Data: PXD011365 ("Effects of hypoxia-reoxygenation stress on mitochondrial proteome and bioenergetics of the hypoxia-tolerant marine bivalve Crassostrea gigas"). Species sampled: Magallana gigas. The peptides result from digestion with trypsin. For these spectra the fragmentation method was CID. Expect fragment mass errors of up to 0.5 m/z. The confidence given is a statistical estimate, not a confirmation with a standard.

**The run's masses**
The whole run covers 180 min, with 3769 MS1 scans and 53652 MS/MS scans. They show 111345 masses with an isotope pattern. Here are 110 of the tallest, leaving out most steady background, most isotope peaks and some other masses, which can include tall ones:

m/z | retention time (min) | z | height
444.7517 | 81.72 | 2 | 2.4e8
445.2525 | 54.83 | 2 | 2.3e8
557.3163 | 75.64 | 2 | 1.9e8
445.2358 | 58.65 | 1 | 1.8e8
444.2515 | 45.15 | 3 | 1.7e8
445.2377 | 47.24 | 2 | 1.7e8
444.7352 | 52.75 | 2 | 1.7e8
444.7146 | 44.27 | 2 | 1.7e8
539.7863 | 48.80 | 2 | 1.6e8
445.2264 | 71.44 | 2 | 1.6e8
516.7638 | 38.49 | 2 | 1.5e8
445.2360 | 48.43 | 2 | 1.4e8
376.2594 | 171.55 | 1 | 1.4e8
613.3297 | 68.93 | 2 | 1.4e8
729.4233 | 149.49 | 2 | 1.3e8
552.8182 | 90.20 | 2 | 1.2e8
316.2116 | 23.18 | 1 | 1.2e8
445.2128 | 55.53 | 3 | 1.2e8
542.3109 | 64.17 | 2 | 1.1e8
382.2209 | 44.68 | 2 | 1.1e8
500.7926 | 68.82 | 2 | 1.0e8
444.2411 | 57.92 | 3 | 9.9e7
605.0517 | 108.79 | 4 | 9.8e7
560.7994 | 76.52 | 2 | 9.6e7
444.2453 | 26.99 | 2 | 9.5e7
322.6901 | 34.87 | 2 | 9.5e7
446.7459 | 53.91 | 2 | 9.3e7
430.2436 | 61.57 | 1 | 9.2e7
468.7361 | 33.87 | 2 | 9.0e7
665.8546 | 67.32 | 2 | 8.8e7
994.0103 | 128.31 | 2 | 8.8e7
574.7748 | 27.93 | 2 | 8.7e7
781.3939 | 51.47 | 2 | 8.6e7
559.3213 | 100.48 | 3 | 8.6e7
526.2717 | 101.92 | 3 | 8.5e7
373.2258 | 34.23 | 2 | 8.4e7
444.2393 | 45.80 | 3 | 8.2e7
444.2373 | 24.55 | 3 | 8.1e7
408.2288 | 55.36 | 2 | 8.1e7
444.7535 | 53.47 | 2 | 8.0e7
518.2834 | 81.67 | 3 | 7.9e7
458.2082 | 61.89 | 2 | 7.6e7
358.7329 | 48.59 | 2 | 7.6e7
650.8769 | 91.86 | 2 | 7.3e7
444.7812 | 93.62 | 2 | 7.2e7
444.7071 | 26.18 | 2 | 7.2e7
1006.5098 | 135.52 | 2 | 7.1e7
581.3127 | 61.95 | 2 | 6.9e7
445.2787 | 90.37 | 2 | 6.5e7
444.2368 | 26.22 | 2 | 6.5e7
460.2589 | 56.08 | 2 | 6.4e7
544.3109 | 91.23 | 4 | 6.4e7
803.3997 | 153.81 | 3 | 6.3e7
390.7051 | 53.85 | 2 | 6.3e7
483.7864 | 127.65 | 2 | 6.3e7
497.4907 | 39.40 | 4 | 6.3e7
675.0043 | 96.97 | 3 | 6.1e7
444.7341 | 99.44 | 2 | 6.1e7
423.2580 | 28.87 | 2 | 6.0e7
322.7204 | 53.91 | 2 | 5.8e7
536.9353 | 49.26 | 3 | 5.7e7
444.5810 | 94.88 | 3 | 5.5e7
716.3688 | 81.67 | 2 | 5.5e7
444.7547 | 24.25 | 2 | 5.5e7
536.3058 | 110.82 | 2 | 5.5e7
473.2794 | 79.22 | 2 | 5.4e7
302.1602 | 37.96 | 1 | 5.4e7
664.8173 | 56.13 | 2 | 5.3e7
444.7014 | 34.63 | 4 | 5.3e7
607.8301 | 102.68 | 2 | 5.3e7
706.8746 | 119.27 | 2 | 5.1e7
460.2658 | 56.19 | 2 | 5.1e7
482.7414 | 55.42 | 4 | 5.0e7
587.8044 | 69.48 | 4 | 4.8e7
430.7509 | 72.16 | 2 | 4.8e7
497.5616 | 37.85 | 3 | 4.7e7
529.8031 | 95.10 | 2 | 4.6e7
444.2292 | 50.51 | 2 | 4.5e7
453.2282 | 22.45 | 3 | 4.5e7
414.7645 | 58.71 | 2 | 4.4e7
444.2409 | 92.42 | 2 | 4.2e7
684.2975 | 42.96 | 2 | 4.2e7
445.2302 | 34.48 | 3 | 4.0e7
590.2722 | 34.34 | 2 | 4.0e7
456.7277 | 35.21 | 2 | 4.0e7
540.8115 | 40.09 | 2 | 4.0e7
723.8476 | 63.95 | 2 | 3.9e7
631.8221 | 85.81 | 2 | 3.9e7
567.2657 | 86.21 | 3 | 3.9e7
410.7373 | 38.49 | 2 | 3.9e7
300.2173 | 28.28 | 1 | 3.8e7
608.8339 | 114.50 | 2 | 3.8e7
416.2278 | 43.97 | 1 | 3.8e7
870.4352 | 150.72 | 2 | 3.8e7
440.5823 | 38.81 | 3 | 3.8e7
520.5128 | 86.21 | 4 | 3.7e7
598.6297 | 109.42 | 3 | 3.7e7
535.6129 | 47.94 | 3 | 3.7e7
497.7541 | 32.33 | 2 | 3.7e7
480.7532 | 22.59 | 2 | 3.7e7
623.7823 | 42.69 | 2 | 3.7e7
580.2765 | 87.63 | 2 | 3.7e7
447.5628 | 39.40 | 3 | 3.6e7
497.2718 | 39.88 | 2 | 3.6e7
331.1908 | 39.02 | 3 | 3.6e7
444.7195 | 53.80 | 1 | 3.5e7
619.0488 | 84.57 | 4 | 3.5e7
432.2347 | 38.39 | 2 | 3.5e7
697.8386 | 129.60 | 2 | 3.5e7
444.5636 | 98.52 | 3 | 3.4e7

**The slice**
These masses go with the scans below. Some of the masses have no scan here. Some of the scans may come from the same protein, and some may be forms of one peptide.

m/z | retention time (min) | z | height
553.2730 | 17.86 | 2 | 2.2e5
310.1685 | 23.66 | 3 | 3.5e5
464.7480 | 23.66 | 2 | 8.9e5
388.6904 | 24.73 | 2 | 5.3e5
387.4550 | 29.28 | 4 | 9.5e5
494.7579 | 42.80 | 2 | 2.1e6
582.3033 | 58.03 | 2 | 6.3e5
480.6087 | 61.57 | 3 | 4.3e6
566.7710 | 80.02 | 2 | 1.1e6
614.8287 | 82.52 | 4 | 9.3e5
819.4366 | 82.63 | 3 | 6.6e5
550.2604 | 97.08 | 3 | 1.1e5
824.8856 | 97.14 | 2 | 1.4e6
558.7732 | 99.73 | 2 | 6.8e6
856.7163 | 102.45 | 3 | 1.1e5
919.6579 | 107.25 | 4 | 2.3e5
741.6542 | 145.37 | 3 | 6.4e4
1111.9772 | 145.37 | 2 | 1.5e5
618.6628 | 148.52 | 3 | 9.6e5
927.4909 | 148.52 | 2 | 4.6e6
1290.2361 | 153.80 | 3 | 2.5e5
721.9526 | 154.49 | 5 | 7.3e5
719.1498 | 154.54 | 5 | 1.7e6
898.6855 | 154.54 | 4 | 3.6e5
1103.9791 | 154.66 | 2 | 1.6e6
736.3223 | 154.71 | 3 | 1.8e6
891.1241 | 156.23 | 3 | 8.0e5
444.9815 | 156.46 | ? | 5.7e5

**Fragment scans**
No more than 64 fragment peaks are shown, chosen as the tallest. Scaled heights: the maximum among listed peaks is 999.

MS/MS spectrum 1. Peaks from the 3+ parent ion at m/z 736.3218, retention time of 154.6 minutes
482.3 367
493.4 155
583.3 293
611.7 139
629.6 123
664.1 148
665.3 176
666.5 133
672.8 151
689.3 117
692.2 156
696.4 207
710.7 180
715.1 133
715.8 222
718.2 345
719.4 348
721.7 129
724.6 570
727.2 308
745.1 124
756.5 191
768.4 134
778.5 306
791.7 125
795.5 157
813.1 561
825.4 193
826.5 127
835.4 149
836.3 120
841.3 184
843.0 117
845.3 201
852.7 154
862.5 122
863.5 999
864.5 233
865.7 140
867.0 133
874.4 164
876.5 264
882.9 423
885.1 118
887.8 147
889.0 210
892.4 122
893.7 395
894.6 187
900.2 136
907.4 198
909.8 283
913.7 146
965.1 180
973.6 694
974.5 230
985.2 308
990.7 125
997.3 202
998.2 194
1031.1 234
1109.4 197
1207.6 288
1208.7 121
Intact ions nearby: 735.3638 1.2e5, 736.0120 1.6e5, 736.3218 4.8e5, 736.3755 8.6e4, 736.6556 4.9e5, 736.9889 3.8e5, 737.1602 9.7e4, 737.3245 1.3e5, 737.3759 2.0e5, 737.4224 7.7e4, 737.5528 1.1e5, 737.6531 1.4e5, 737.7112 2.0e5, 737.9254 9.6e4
Proposed peptides: {"QMFEELESDLC(cam)EITGYDK": 0.99}
Fragment ions:
482.3	y4
493.4	y8^2
583.3	y5
665.3	b5
696.4	y6
756.5	b12^2
813.1	b13^2
825.4	y7
826.5	y7 iso1
863.5	b14^2
882.9	b15-18^2
907.4	b7
973.6	b16^2
1031.1	b17^2 or y17-18^2

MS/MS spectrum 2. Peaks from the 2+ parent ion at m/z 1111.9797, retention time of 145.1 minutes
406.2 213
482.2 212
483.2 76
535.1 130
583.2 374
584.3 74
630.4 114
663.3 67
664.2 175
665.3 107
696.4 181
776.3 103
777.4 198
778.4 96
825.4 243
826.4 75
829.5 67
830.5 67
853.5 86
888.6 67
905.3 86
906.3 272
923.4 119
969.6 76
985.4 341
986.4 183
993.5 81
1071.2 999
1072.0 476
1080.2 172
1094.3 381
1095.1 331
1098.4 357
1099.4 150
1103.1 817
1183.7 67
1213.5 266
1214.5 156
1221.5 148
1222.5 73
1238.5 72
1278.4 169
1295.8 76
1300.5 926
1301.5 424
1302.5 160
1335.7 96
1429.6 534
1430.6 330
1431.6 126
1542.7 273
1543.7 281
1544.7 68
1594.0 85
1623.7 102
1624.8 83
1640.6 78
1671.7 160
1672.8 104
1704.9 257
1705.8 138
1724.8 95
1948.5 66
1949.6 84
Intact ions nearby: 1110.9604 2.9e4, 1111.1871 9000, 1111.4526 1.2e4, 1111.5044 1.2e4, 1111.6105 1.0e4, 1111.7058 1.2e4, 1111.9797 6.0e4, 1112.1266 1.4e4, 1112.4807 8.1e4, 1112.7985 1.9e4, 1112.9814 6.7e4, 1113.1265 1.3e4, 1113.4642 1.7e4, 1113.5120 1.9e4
Relative to scan 1, this peptide measures about 16.00 Da heavier. Shared peaks include scan 1's y4, y5, y6 and y7. Moved by the same mass: scan 1's b7 to 923.4.
Proposed peptides: {"QM(ox)FEELESDLC(cam)EITGYDK": 0.99}
Fragment ions:
406.2	b3-17
482.2	y4
483.2	y4 iso1
535.1	b4-17
583.2	y5
584.3	y5 iso1
663.3	b5-18
664.2	b5-17
696.4	y6
776.3	b6-18
777.4	b6-17
778.4	b6-17 iso1
825.4	y7
826.4	y7 iso1
905.3	b7-18
906.3	b7-17
923.4	b7
985.4	y8
986.4	y8 iso1
993.5	b8-17
1098.4	y9
1099.4	y9 iso1
1103.1	p-18^2
1213.5	y10
1214.5	y10 iso1
1221.5	b10-17
1222.5	b10-17 iso1
1238.5	b10
1300.5	y11
1301.5	y11 iso1
1429.6	y12
1430.6	y12 iso1
1542.7	y13
1543.7	y13 iso1
1623.7	b13-17
1624.8	b13-17 iso1
1640.6	b13
1671.7	y14
1672.8	y14 iso1

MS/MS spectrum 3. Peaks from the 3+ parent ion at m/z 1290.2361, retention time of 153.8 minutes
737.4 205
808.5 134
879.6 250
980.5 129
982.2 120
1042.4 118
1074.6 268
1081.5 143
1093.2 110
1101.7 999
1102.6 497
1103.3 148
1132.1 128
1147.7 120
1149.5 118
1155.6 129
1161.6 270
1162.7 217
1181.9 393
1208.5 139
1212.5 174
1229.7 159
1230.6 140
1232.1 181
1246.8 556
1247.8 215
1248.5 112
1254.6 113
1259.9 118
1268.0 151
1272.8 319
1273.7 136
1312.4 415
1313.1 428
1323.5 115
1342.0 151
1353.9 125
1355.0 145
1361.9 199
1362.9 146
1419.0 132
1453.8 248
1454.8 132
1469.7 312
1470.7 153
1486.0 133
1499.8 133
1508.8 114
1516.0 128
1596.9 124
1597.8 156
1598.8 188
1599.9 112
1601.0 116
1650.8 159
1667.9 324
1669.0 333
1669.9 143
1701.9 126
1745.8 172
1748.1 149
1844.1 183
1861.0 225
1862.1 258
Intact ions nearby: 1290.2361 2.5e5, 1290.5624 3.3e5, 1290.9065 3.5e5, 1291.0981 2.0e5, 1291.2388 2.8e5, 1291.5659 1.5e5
Proposed peptides: {"IDDIYGDQNLVC(cam)TC(cam)PPMEMYYESPFVDELAQR": 0.90}
Fragment ions:
1074.6	y9
1101.7	y18^2
1147.7	b10
1161.6	y10
1162.7	y10 iso1
1181.9	y19^2
1229.7	b11-17
1230.6	b11-17 iso1
1232.1	y20^2
1246.8	b11
1247.8	b11 iso1
1312.4	y21^2
1355.0	b22^2
1361.9	y22^2
1453.8	y12
1454.8	y12 iso1
1596.9	y26^2
1598.8	y13-18
1599.9	y13-18 iso1
1650.8	b14-17
1667.9	b14
1669.0	b14 iso1

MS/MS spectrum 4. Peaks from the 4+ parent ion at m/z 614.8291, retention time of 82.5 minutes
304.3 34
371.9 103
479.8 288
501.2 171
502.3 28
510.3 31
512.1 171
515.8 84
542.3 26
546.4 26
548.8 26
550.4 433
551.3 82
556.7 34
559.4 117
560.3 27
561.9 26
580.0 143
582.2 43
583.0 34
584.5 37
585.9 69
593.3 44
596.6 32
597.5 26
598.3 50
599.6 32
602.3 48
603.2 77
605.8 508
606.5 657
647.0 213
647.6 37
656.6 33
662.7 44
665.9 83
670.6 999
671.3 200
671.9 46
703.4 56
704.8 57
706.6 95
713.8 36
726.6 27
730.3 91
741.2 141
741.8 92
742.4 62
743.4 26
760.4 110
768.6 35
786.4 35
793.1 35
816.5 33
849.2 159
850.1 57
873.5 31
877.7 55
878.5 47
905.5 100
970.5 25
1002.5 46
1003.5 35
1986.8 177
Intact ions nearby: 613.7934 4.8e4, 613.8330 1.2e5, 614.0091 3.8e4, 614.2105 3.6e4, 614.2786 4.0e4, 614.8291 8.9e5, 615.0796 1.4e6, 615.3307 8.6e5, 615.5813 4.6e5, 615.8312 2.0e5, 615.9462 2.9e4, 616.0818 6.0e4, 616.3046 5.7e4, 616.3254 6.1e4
Proposed peptides: {"HLAPYLPTHPVIPPYGTTGPEAK": 0.99}
Fragment ions:
304.3	b3-18
479.8	b13^3
501.2	y5
502.3	y5 iso1
512.1	b14^3
515.8	b9^2
550.4	y11-18^2
559.4	y11^2
602.3	y6
647.0	b18-18^3
665.9	y13^2 or b19-18^3
670.6	b12^2
703.4	y7
706.6	y20-18^3
713.8	y14^2
730.3	y21-18^3
741.2	b21-18^3
742.4	y8-18
760.4	y8
849.2	b15^2
877.7	b16^2
905.5	y9-18

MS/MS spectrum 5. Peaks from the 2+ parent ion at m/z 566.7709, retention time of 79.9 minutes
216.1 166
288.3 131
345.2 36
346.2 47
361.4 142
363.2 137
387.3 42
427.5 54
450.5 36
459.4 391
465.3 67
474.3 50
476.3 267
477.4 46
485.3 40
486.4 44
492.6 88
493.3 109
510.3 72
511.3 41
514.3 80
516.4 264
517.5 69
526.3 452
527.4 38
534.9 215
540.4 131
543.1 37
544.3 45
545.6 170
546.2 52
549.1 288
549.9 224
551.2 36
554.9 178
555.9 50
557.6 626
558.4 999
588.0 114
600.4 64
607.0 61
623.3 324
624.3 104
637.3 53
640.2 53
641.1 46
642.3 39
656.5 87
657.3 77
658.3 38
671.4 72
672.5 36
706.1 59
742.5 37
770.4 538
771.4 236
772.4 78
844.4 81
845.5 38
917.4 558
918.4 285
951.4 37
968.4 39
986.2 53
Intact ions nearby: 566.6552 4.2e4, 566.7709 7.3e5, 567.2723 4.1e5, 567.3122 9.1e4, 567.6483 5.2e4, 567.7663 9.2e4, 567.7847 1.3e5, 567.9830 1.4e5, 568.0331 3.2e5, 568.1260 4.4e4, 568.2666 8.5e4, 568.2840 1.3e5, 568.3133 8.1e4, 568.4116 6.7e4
Proposed peptides: {"TNM(ox)FFDTIK": 0.99}
Fragment ions:
216.1	b2
345.2	b3-18
346.2	b3-17
361.4	y3
363.2	b3
459.4	y7^2
476.3	y4
477.4	y4 iso1
510.3	b4
516.4	y8^2
557.6	p-18^2
623.3	y5
624.3	y5 iso1
640.2	b5-17
657.3	b5
658.3	b5 iso1
770.4	y6
771.4	y6 iso1
917.4	y7
918.4	y7 iso1
968.4	b8-18

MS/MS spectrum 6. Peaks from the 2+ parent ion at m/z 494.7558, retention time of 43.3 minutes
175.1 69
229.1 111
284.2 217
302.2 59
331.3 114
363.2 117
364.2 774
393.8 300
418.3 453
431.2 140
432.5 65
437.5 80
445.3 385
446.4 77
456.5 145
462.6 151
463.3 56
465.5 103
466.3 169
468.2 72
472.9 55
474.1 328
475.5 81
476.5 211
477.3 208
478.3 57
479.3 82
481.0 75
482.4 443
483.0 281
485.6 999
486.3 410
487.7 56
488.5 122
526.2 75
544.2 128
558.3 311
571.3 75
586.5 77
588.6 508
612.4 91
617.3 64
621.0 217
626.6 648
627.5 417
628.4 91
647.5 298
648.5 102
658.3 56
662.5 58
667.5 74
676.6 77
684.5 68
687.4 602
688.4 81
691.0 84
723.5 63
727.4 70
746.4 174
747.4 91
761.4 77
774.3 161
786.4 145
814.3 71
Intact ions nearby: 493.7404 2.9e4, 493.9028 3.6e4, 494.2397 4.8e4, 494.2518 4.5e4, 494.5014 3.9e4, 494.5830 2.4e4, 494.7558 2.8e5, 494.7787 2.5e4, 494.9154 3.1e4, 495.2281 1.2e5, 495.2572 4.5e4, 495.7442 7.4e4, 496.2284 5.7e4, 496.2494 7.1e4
Proposed peptides: {"DSVEINGVR": 0.99}
Fragment ions:
284.2	b3-18
302.2	b3
331.3	y3
393.8	y7^2
431.2	b4
437.5	y8^2
445.3	y4
446.4	y4 iso1
485.6	p-18^2
526.2	b5-18
544.2	b5
558.3	y5
658.3	b6
687.4	y6
688.4	y6 iso1
786.4	y7
814.3	b8

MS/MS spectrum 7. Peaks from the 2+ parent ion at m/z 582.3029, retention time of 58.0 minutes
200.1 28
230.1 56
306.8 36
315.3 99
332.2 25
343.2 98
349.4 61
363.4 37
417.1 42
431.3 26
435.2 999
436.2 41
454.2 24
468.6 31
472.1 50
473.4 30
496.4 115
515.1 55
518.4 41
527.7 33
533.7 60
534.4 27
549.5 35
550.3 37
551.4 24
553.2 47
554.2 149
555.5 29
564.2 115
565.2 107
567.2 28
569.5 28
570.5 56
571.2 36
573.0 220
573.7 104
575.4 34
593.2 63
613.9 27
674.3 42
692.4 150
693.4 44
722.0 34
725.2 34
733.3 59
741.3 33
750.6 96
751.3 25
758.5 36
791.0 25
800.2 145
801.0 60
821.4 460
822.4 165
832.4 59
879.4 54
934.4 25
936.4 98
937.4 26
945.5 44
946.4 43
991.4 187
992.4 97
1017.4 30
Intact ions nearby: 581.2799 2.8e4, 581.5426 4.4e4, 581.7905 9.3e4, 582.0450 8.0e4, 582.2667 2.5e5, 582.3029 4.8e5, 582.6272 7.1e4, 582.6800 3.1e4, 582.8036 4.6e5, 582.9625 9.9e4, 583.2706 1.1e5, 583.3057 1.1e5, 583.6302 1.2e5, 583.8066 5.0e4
Proposed peptides: {"TAGIEVM(ox)DIAK": 0.99}
Fragment ions:
200.1	y2-18
230.1	b3
315.3	a4
343.2	b4
454.2	b5-18
496.4	y9^2
554.2	b6-17
593.2	y5
674.3	y6-18
692.4	y6
693.4	y6 iso1
821.4	y7
822.4	y7 iso1
934.4	y8
946.4	b9
991.4	y9
992.4	y9 iso1
1017.4	b10

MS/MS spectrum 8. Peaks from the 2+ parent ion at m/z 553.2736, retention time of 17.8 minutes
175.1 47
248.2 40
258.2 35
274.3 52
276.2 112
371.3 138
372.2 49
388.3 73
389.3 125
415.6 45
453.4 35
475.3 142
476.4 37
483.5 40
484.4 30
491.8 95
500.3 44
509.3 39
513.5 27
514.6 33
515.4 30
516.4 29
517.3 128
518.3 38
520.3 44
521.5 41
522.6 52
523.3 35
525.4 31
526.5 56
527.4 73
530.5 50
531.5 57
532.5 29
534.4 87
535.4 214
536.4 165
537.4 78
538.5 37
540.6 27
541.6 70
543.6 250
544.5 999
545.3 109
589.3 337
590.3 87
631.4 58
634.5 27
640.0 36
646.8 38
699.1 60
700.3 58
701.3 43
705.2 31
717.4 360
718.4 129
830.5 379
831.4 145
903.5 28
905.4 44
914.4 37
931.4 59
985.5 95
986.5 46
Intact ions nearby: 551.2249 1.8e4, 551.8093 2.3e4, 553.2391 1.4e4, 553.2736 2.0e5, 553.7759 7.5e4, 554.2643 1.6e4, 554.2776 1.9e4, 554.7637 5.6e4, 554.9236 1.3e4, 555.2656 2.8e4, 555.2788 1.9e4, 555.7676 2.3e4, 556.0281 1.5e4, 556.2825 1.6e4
Proposed peptides: {"C(pam)TLQNSNVR": 0.65}
Fragment ions:
175.1	y1
248.2	a2
258.2	b2-18
274.3	y2
276.2	b2
371.3	y3-17 or b3-18
388.3	y3
389.3	b3
475.3	y4
476.4	y4 iso1
500.3	b4-17
517.3	b4
518.3	b4 iso1
544.5	p-18^2
589.3	y5
590.3	y5 iso1
631.4	b5
717.4	y6
718.4	b6
830.5	y7
831.4	y7 iso1
903.5	a8
914.4	b8-17
931.4	b8

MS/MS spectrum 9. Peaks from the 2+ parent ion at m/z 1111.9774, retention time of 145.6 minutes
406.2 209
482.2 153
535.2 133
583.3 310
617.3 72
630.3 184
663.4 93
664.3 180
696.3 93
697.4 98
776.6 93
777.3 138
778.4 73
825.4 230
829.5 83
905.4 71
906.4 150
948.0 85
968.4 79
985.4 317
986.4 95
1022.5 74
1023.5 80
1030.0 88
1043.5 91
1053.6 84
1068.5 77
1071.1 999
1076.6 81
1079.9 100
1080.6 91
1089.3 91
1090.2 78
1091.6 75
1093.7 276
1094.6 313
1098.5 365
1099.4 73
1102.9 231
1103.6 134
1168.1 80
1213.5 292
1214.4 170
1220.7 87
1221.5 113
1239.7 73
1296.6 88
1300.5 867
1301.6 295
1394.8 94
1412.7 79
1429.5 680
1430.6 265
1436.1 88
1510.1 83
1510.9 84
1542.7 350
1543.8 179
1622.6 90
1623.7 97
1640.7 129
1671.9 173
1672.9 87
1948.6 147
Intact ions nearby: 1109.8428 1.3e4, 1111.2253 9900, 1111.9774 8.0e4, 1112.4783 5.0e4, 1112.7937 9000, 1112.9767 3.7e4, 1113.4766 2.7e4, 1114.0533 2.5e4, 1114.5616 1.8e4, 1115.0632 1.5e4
The same precursor as scan 2. Shared peaks include that scan's y7, y8, y9, y10, y11, y12, y13 and y14.
Proposed peptides: {"QM(ox)FEELESDLC(cam)EITGYDK": 0.99}
Fragment ions:
406.2	b3-17
482.2	y4
535.2	b4-17
583.3	y5
664.3	b5-17
696.3	y6
777.3	b6-17
778.4	b6-17 iso1
825.4	y7
905.4	b7-18
906.4	b7-17
968.4	y8-17
985.4	y8
986.4	y8 iso1
1098.5	y9
1099.4	y9 iso1
1102.9	p-18^2
1213.5	y10
1214.4	y10 iso1
1221.5	b10-17
1300.5	y11
1301.6	y11 iso1
1412.7	y12-17
1429.5	y12
1430.6	y12 iso1
1542.7	y13
1543.8	y13 iso1
1622.6	b13-18
1623.7	b13-18 iso1
1640.7	b13
1671.9	y14
1672.9	y14 iso1

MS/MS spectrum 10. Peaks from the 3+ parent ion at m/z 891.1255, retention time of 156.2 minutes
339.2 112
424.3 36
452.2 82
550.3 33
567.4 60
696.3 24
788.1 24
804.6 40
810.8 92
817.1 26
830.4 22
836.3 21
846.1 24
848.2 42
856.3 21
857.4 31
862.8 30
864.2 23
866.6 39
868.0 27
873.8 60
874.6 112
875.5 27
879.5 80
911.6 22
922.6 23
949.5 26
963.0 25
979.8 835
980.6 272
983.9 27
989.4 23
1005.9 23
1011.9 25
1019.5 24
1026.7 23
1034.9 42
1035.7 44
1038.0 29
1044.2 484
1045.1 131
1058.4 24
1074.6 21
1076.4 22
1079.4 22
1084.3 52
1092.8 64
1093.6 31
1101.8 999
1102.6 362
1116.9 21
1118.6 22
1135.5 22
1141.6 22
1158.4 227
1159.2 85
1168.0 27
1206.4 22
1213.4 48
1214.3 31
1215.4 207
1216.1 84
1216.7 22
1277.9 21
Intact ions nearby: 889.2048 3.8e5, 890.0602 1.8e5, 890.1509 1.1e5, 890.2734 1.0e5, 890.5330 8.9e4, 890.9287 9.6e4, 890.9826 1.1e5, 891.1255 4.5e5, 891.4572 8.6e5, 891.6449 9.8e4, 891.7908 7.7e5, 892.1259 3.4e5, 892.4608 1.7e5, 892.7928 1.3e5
Proposed peptides: {"ELNLDEPLGELELIEKLEMMANK": 0.90}
Fragment ions:
339.2	b3-18
452.2	b4-18
567.4	b5-18
810.8	y21^3
836.3	y7
874.6	y15^2
979.8	y17^2
1044.2	y18^2
1101.8	y19^2
1158.4	y20^2
1215.4	y21^2

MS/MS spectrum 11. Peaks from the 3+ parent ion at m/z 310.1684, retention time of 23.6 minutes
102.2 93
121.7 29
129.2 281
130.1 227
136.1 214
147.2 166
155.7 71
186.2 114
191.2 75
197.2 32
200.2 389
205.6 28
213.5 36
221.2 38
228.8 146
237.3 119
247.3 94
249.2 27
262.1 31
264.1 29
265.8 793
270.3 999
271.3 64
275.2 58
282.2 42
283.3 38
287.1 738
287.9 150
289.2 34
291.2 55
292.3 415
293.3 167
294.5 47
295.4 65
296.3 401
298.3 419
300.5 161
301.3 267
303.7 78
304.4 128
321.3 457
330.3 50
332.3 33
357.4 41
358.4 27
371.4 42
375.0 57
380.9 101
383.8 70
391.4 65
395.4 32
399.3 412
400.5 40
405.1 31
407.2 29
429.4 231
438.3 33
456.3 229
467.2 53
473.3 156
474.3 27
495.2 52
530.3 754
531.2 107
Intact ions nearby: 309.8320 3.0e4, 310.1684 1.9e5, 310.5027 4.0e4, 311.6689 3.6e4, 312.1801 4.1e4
Proposed peptides: {"RLEGYYK": 0.98}
Fragment ions:
129.2	a1 or y1-18
136.1	imm. Y
147.2	y1
200.2	b3^2
228.8	b4^2
237.3	y3^2
265.8	y4^2
270.3	b2
292.3	y2-18
301.3	b5-18^2
304.4	p-18^3
399.3	b3
400.5	b3 iso1
456.3	b4
473.3	y3
474.3	y3 iso1
530.3	y4
531.2	y4 iso1

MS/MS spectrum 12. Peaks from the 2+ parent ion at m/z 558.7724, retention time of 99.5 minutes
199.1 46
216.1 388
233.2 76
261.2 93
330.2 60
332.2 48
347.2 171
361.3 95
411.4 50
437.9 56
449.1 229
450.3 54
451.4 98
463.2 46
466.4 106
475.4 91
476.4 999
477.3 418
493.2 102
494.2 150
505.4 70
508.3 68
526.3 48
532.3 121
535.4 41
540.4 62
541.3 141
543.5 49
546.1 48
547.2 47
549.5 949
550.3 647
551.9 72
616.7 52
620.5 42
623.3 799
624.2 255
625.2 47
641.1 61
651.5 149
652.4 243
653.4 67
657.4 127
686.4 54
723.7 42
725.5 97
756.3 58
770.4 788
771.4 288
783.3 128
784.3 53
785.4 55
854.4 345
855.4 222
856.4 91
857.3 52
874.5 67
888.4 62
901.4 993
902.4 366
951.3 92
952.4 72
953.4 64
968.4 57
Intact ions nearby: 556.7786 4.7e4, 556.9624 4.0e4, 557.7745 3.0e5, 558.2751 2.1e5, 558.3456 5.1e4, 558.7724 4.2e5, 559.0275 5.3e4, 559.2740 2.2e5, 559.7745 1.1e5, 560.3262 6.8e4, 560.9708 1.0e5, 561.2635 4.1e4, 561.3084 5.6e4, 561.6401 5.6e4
Against scan 5, the neutral mass is about 16.00 Da lighter. Recurring here: scan 5's b2, y3, y4, y5 and y6. Moved by the same mass, divided by the ion's charge: that scan's b3 to 347.2, b4 to 494.2, b5 to 641.1, y7 to 901.4, y7^2 to 451.4.
Proposed peptides: {"TNMFFDTIK": 0.99}
Fragment ions:
199.1	b2-17
216.1	b2
330.2	b3-17
347.2	b3
361.3	y3
451.4	y7^2
476.4	y4
477.3	y4 iso1
494.2	b4
508.3	y8^2
549.5	p-18^2
623.3	y5
641.1	b5
756.3	b6
770.4	y6
771.4	y6 iso1
857.3	b7
901.4	y7
902.4	y7 iso1

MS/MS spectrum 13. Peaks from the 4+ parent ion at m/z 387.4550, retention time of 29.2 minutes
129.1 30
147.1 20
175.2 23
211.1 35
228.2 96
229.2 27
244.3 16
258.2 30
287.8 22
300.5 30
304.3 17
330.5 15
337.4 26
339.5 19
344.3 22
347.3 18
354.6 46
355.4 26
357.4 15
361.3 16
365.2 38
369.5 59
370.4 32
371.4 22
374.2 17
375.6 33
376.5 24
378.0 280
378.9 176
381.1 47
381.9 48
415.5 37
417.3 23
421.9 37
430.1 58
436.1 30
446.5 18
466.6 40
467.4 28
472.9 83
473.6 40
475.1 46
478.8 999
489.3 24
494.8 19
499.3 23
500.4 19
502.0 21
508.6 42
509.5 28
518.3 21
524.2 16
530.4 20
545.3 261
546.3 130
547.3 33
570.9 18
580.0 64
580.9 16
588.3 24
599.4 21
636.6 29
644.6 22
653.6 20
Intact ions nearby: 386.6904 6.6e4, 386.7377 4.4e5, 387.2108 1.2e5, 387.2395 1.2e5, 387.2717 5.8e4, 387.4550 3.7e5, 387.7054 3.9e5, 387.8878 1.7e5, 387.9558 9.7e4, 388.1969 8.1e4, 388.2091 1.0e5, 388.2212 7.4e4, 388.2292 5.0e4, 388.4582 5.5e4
Proposed peptides: {"LKEC(pam)C(cam)DKPLLEK": 0.75}
Fragment ions:
472.9	y11-18^3 or y11-17^3
478.8	y11^3
545.3	b4
599.4	y5

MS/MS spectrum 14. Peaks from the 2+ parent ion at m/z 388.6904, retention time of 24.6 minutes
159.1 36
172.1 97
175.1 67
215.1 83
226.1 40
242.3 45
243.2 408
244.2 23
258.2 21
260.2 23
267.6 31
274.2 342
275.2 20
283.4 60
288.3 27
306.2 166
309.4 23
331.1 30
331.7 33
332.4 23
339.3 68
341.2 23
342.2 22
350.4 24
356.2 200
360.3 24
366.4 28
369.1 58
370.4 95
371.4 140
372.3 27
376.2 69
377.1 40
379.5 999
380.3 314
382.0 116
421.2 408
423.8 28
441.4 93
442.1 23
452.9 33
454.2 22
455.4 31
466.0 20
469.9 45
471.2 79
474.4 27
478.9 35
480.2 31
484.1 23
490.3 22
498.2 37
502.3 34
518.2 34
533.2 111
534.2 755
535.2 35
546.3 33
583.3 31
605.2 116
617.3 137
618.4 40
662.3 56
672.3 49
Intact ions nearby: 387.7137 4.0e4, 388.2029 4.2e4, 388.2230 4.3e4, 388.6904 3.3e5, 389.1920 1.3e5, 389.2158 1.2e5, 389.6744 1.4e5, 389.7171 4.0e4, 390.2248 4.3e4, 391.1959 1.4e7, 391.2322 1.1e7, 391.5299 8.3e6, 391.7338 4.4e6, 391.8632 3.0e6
Proposed peptides: {"NGAIDMR": 0.99}
Fragment ions:
172.1	b2
175.1	y1
215.1	a3
226.1	b3-17
243.2	b3
306.2	y2
356.2	b4
379.5	p-18^2
421.2	y3
454.2	b5-17
471.2	b5
534.2	y4
535.2	y4 iso1
605.2	y5
662.3	y6

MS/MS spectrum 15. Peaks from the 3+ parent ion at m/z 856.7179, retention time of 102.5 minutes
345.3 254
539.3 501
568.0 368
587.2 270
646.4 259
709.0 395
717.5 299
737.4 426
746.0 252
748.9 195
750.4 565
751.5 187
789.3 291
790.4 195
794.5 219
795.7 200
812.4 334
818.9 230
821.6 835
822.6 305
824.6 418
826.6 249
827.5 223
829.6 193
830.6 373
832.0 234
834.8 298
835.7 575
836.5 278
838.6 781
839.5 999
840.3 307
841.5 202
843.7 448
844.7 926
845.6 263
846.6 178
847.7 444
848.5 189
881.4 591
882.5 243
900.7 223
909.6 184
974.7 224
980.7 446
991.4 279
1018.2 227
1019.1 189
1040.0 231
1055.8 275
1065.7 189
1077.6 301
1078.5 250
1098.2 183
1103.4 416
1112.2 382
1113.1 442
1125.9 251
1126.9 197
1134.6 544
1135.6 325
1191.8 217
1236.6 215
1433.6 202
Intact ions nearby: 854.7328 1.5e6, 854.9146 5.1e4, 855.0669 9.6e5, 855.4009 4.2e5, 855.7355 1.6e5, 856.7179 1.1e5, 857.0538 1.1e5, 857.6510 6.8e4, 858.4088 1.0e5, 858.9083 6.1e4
Proposed peptides: {"ANMFNMTHEDNGAGPVMYEIPTK with an M+1 precursor": 0.95}
Fragment ions:
345.3	y3
568.0	y10^2
587.2	y5
717.5	b13^2
746.0	b14^2
750.4	y6
751.5	y6 iso1
794.5	b15^2
834.8	b16-18^2
843.7	b16^2
881.4	y7
882.5	y7 iso1
909.6	b17^2
980.7	y8
991.4	b18^2
1055.8	b19^2
1077.6	y9
1078.5	y9 iso1
1112.2	b20^2
1125.9	y20^2
1134.6	y10
1135.6	y10 iso1
1191.8	y21^2
1433.6	b13

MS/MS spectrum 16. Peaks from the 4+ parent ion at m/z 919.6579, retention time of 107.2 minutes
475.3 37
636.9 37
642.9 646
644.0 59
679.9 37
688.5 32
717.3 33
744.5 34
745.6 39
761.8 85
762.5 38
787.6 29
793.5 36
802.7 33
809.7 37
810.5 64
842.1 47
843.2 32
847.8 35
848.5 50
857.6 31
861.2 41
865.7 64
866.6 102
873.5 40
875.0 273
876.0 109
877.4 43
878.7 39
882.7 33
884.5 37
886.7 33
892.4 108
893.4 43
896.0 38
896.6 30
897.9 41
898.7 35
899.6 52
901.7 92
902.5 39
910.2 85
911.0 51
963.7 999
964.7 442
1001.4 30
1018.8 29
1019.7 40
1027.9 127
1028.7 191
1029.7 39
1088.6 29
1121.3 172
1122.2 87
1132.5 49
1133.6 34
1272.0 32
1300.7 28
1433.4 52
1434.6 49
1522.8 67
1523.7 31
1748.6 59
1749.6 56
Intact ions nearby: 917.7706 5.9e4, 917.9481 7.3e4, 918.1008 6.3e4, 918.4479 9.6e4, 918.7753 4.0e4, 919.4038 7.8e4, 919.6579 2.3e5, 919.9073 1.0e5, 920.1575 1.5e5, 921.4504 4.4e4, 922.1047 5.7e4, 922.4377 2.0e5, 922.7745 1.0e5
Proposed peptides: unknown

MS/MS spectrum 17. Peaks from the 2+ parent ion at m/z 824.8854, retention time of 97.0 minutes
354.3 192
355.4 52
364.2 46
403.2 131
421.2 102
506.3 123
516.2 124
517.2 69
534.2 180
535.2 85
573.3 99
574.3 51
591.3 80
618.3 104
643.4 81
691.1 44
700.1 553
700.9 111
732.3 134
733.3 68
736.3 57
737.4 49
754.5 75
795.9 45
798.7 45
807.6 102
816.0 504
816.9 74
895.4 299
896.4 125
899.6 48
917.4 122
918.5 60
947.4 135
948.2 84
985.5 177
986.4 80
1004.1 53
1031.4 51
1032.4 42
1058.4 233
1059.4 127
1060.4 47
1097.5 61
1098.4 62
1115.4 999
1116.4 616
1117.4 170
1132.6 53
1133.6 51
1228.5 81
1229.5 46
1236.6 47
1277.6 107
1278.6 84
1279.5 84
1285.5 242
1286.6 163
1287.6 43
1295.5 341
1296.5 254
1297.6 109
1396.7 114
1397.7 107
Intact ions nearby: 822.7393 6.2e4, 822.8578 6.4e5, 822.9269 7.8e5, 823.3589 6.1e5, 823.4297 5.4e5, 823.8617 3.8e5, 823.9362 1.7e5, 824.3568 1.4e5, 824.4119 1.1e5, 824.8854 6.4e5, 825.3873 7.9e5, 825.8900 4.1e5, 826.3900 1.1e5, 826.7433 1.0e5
Proposed peptides: {"SYIGIGYYNTYTPH": 0.99}
Fragment ions:
354.3	y3
355.4	y3 iso1
364.2	b3
403.2	b4-18
421.2	b4
506.3	a5
516.2	b5-18
534.2	b5
535.2	b5 iso1
573.3	b6-18
591.3	b6
618.3	y5
643.4	y11^2
700.1	y12^2
732.3	y6
733.3	y6 iso1
736.3	b7-18
754.5	b7
816.0	p-18^2
895.4	y7
896.4	y7 iso1
917.4	b8
918.5	b8 iso1
1031.4	b9
1032.4	b9 iso1
1058.4	y8
1059.4	y8 iso1
1097.5	y9-18
1098.4	y9-17
1115.4	y9
1116.4	y9 iso1
1132.6	b10
1228.5	y10
1229.5	y10 iso1
1277.6	b11-18
1278.6	b11-18 iso1
1285.5	y11
1286.6	y11 iso1
1295.5	b11
1296.5	b11 iso1
1396.7	b12
1397.7	b12 iso1

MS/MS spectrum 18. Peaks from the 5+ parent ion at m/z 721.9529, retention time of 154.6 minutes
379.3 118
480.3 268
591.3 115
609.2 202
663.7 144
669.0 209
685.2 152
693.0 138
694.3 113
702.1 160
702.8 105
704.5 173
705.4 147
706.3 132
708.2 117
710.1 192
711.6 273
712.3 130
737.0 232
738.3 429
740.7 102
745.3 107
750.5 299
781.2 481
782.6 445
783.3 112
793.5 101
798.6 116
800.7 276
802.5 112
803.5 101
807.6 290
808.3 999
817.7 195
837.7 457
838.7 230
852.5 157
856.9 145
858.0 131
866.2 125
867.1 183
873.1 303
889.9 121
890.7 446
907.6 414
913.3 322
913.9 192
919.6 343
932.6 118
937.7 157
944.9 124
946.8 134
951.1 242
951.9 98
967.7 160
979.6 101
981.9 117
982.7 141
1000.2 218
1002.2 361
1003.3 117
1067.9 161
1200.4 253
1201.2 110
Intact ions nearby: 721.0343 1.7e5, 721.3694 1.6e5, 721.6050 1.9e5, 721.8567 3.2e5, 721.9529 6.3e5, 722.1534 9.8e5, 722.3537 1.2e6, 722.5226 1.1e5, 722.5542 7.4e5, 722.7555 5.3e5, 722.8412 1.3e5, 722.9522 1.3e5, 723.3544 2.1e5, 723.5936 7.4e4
Proposed peptides: unknown

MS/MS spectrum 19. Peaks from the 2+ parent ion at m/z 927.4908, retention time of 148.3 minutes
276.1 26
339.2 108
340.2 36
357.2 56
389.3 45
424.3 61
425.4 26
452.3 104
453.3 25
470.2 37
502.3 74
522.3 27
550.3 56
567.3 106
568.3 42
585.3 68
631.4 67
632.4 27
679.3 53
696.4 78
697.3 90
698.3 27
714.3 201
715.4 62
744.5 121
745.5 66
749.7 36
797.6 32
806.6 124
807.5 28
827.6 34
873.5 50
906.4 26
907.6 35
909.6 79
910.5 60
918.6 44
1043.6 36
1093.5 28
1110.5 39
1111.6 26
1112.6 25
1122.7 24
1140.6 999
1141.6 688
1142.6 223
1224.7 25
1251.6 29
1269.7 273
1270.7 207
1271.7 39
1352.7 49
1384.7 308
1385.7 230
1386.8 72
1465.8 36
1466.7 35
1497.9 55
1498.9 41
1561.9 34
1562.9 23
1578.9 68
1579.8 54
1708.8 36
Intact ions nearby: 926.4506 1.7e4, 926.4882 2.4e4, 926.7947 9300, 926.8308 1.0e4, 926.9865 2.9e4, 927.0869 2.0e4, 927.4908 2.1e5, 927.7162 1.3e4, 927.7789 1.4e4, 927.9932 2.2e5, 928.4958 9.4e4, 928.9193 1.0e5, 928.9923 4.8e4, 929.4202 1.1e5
Proposed peptides: {"ELNLDEPLGELELIEK": 0.99}
Fragment ions:
276.1	y2
339.2	b3-18
357.2	b3
389.3	y3
452.3	b4-18
470.2	b4
502.3	y4
522.3	y9^2
567.3	b5-18
585.3	b5
631.4	y5
632.4	y5 iso1
696.4	b6-18
697.3	b6-17
698.3	b6-17 iso1
714.3	b6
715.4	b6 iso1
744.5	y6
745.5	y6 iso1
806.6	y14^2
873.5	y7
906.4	b8-18
907.6	b8-17
918.6	p-18^2
1043.6	y9
1093.5	b10-17
1110.5	b10
1111.6	b10 iso1
1122.7	y10-18
1140.6	y10
1141.6	y10 iso1
1251.6	y11-18
1269.7	y11
1270.7	y11 iso1
1352.7	b12
1384.7	y12
1385.7	y12 iso1
1465.8	b13
1466.7	b13 iso1
1497.9	y13
1498.9	y13 iso1
1561.9	b14-17
1562.9	b14-17 iso1
1578.9	b14
1579.8	b14 iso1

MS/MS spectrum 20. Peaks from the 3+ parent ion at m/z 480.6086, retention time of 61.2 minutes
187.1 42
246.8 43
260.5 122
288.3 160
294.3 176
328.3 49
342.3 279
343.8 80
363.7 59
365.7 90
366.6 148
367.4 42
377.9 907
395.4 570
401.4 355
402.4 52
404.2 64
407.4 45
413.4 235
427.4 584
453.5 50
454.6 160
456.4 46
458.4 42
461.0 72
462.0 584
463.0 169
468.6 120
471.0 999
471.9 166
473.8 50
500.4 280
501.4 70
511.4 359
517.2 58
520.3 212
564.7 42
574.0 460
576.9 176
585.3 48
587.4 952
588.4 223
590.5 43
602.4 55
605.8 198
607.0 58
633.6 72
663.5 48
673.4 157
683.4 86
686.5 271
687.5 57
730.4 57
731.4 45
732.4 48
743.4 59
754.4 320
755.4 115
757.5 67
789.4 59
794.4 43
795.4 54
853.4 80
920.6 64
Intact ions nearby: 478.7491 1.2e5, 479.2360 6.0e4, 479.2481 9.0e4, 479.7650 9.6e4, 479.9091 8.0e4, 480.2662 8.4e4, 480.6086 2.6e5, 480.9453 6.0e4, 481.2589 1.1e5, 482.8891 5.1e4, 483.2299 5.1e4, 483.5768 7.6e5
Proposed peptides: {"RHPEYAVSVLLR": 0.99}
Fragment ions:
288.3	y2
294.3	b2 or y5^2
342.3	b5^2
343.8	y6^2
377.9	b6^2
401.4	y3
402.4	y3 iso1
427.4	b7^2
461.0	y8^2
471.0	b8^2
500.4	y4
501.4	y4 iso1
511.4	b9-18^2
520.3	b4 or b9^2
574.0	y10^2
576.9	b10^2
587.4	y5
588.4	y5 iso1
683.4	b5
686.5	y6
687.5	y6 iso1
754.4	b6
755.4	b6 iso1
757.5	y7
853.4	b7
920.6	y8

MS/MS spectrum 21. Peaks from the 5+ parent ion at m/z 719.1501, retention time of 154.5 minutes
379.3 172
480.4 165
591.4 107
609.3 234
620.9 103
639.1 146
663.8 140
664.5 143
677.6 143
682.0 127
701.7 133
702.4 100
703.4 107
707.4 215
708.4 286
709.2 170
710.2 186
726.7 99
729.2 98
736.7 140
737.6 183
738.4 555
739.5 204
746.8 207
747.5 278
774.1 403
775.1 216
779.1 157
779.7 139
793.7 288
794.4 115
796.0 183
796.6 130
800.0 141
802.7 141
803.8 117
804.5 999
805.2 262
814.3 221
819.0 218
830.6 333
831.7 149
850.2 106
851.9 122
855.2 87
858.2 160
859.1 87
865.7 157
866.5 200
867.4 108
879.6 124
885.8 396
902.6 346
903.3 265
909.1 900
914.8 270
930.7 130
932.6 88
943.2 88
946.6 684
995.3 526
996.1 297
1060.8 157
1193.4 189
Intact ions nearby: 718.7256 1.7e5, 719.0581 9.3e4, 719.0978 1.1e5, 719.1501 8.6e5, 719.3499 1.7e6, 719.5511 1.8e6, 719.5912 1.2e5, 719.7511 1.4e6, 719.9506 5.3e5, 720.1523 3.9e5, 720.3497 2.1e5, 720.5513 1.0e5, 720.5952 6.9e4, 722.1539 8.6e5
Proposed peptides: {"ELLHIVGC(cam)HSSIEAIAEEMGAHPATSIEETGFR": 0.90}
Fragment ions:
379.3	y3
480.4	y4
609.3	y5
738.4	y6
739.5	y6 iso1
774.1	b14^2
830.6	b15^2
885.8	b25^3
930.7	b17^2
995.3	b18^2 or b28^3
1060.8	b19^2
1193.4	b22^2

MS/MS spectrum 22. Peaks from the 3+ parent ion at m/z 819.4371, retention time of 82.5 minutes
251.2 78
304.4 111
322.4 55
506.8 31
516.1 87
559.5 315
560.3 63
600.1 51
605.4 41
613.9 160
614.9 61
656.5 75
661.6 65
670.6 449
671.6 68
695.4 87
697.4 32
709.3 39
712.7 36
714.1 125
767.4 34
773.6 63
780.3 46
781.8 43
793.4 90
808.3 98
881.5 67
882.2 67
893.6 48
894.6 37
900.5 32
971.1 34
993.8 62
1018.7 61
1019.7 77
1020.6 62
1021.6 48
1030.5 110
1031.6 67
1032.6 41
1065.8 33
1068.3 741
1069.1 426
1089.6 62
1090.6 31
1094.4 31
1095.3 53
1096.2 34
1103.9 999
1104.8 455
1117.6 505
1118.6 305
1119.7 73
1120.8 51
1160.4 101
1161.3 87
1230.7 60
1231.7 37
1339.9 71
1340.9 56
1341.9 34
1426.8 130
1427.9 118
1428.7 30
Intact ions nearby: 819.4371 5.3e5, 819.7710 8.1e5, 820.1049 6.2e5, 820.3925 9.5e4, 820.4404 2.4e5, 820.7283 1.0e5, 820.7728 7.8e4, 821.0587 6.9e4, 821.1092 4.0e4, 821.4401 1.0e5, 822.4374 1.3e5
The same neutral mass as scan 4, at another charge and at about the same time. Recurring here: scan 4's b12^2, y11^2 and y14^2.
Proposed peptides: {"HLAPYLPTHPVIPPYGTTGPEAK": 0.99}
Fragment ions:
516.1	b9^2 or y15-18^3
559.5	y11^2
613.9	b11^2
670.6	b12^2
695.4	b6
714.1	y14^2
767.4	b14^2
881.5	y17^2
893.6	b8
1019.7	y19^2
1030.5	b9
1031.6	b9 iso1
1068.3	y20^2
1103.9	y21^2
1117.6	y11
1118.6	y11 iso1
1160.4	y22^2
1230.7	y12
1231.7	y12 iso1
1339.9	b12
1340.9	b12 iso1
1426.8	y14
1427.9	y14 iso1

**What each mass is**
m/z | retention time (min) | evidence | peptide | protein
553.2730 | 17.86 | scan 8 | C(pam)TLQNSNVR (uncertain) | Ig-like domain-containing protein (A0A8W8KRN5), if the peptide is right
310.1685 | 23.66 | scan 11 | RLEGYYK | glycine dehydrogenase (aminomethyl-transferring) (K1RG52)
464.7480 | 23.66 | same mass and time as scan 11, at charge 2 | RLEGYYK | glycine dehydrogenase (aminomethyl-transferring) (K1RG52)
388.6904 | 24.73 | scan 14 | NGAIDMR | glycine dehydrogenase (aminomethyl-transferring) (K1RG52)
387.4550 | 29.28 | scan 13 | LKEC(pam)C(cam)DKPLLEK (uncertain) | ALB of Bos taurus, a contaminant, if the peptide is right
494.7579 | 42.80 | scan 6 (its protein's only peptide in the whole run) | DSVEINGVR | Uncharacterized protein (A0A8W8JU11) (rests on one peptide)
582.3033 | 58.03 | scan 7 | TAGIEVM(ox)DIAK | glycine dehydrogenase (aminomethyl-transferring) (K1RG52)
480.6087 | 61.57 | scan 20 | RHPEYAVSVLLR | ALB of Bos taurus, a contaminant
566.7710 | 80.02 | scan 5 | TNM(ox)FFDTIK | glycine dehydrogenase (aminomethyl-transferring) (K1RG52)
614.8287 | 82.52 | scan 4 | HLAPYLPTHPVIPPYGTTGPEAK | glycine dehydrogenase (aminomethyl-transferring) (K1RG52)
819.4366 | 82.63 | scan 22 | HLAPYLPTHPVIPPYGTTGPEAK | glycine dehydrogenase (aminomethyl-transferring) (K1RG52)
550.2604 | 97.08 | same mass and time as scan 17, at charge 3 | SYIGIGYYNTYTPH | glycine dehydrogenase (aminomethyl-transferring) (K1RG52)
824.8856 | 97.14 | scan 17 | SYIGIGYYNTYTPH | glycine dehydrogenase (aminomethyl-transferring) (K1RG52)
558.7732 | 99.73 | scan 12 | TNMFFDTIK | glycine dehydrogenase (aminomethyl-transferring) (K1RG52)
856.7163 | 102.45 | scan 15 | ANMFNMTHEDNGAGPVMYEIPTK with an M+1 precursor | Ig-like domain-containing protein (A0A8W8KRN5)
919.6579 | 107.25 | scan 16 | unassigned | -
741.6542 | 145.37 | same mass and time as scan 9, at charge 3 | QM(ox)FEELESDLC(cam)EITGYDK | glycine dehydrogenase (aminomethyl-transferring) (K1RG52)
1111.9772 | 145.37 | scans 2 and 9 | QM(ox)FEELESDLC(cam)EITGYDK | glycine dehydrogenase (aminomethyl-transferring) (K1RG52)
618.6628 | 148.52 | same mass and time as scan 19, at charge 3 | ELNLDEPLGELELIEK | a variant or close relative of glycine dehydrogenase (aminomethyl-transferring) (K1RG52)
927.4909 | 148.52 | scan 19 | ELNLDEPLGELELIEK | a variant or close relative of glycine dehydrogenase (aminomethyl-transferring) (K1RG52)
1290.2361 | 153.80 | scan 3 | IDDIYGDQNLVC(cam)TC(cam)PPMEMYYESPFVDELAQR | glycine dehydrogenase (aminomethyl-transferring) (K1RG52)
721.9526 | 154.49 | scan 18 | unassigned | -
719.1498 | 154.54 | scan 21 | ELLHIVGC(cam)HSSIEAIAEEMGAHPATSIEETGFR | glycine dehydrogenase (aminomethyl-transferring) (K1RG52)
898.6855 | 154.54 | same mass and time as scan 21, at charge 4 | ELLHIVGC(cam)HSSIEAIAEEMGAHPATSIEETGFR | glycine dehydrogenase (aminomethyl-transferring) (K1RG52)
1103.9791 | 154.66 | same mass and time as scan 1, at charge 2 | QMFEELESDLC(cam)EITGYDK | glycine dehydrogenase (aminomethyl-transferring) (K1RG52)
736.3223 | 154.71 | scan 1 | QMFEELESDLC(cam)EITGYDK | glycine dehydrogenase (aminomethyl-transferring) (K1RG52)
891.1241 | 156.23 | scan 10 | ELNLDEPLGELELIEKLEMMANK | a variant or close relative of glycine dehydrogenase (aminomethyl-transferring) (K1RG52)
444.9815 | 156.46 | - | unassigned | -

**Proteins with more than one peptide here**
- Scans 1, 2, 3, 4, 5, 7, 9, 10, 11, 12, 14, 17, 19, 21 and 22: 11 peptides of glycine dehydrogenase (aminomethyl-transferring) (CGI_10021361, K1RG52, Magallana gigas) or of its close relatives.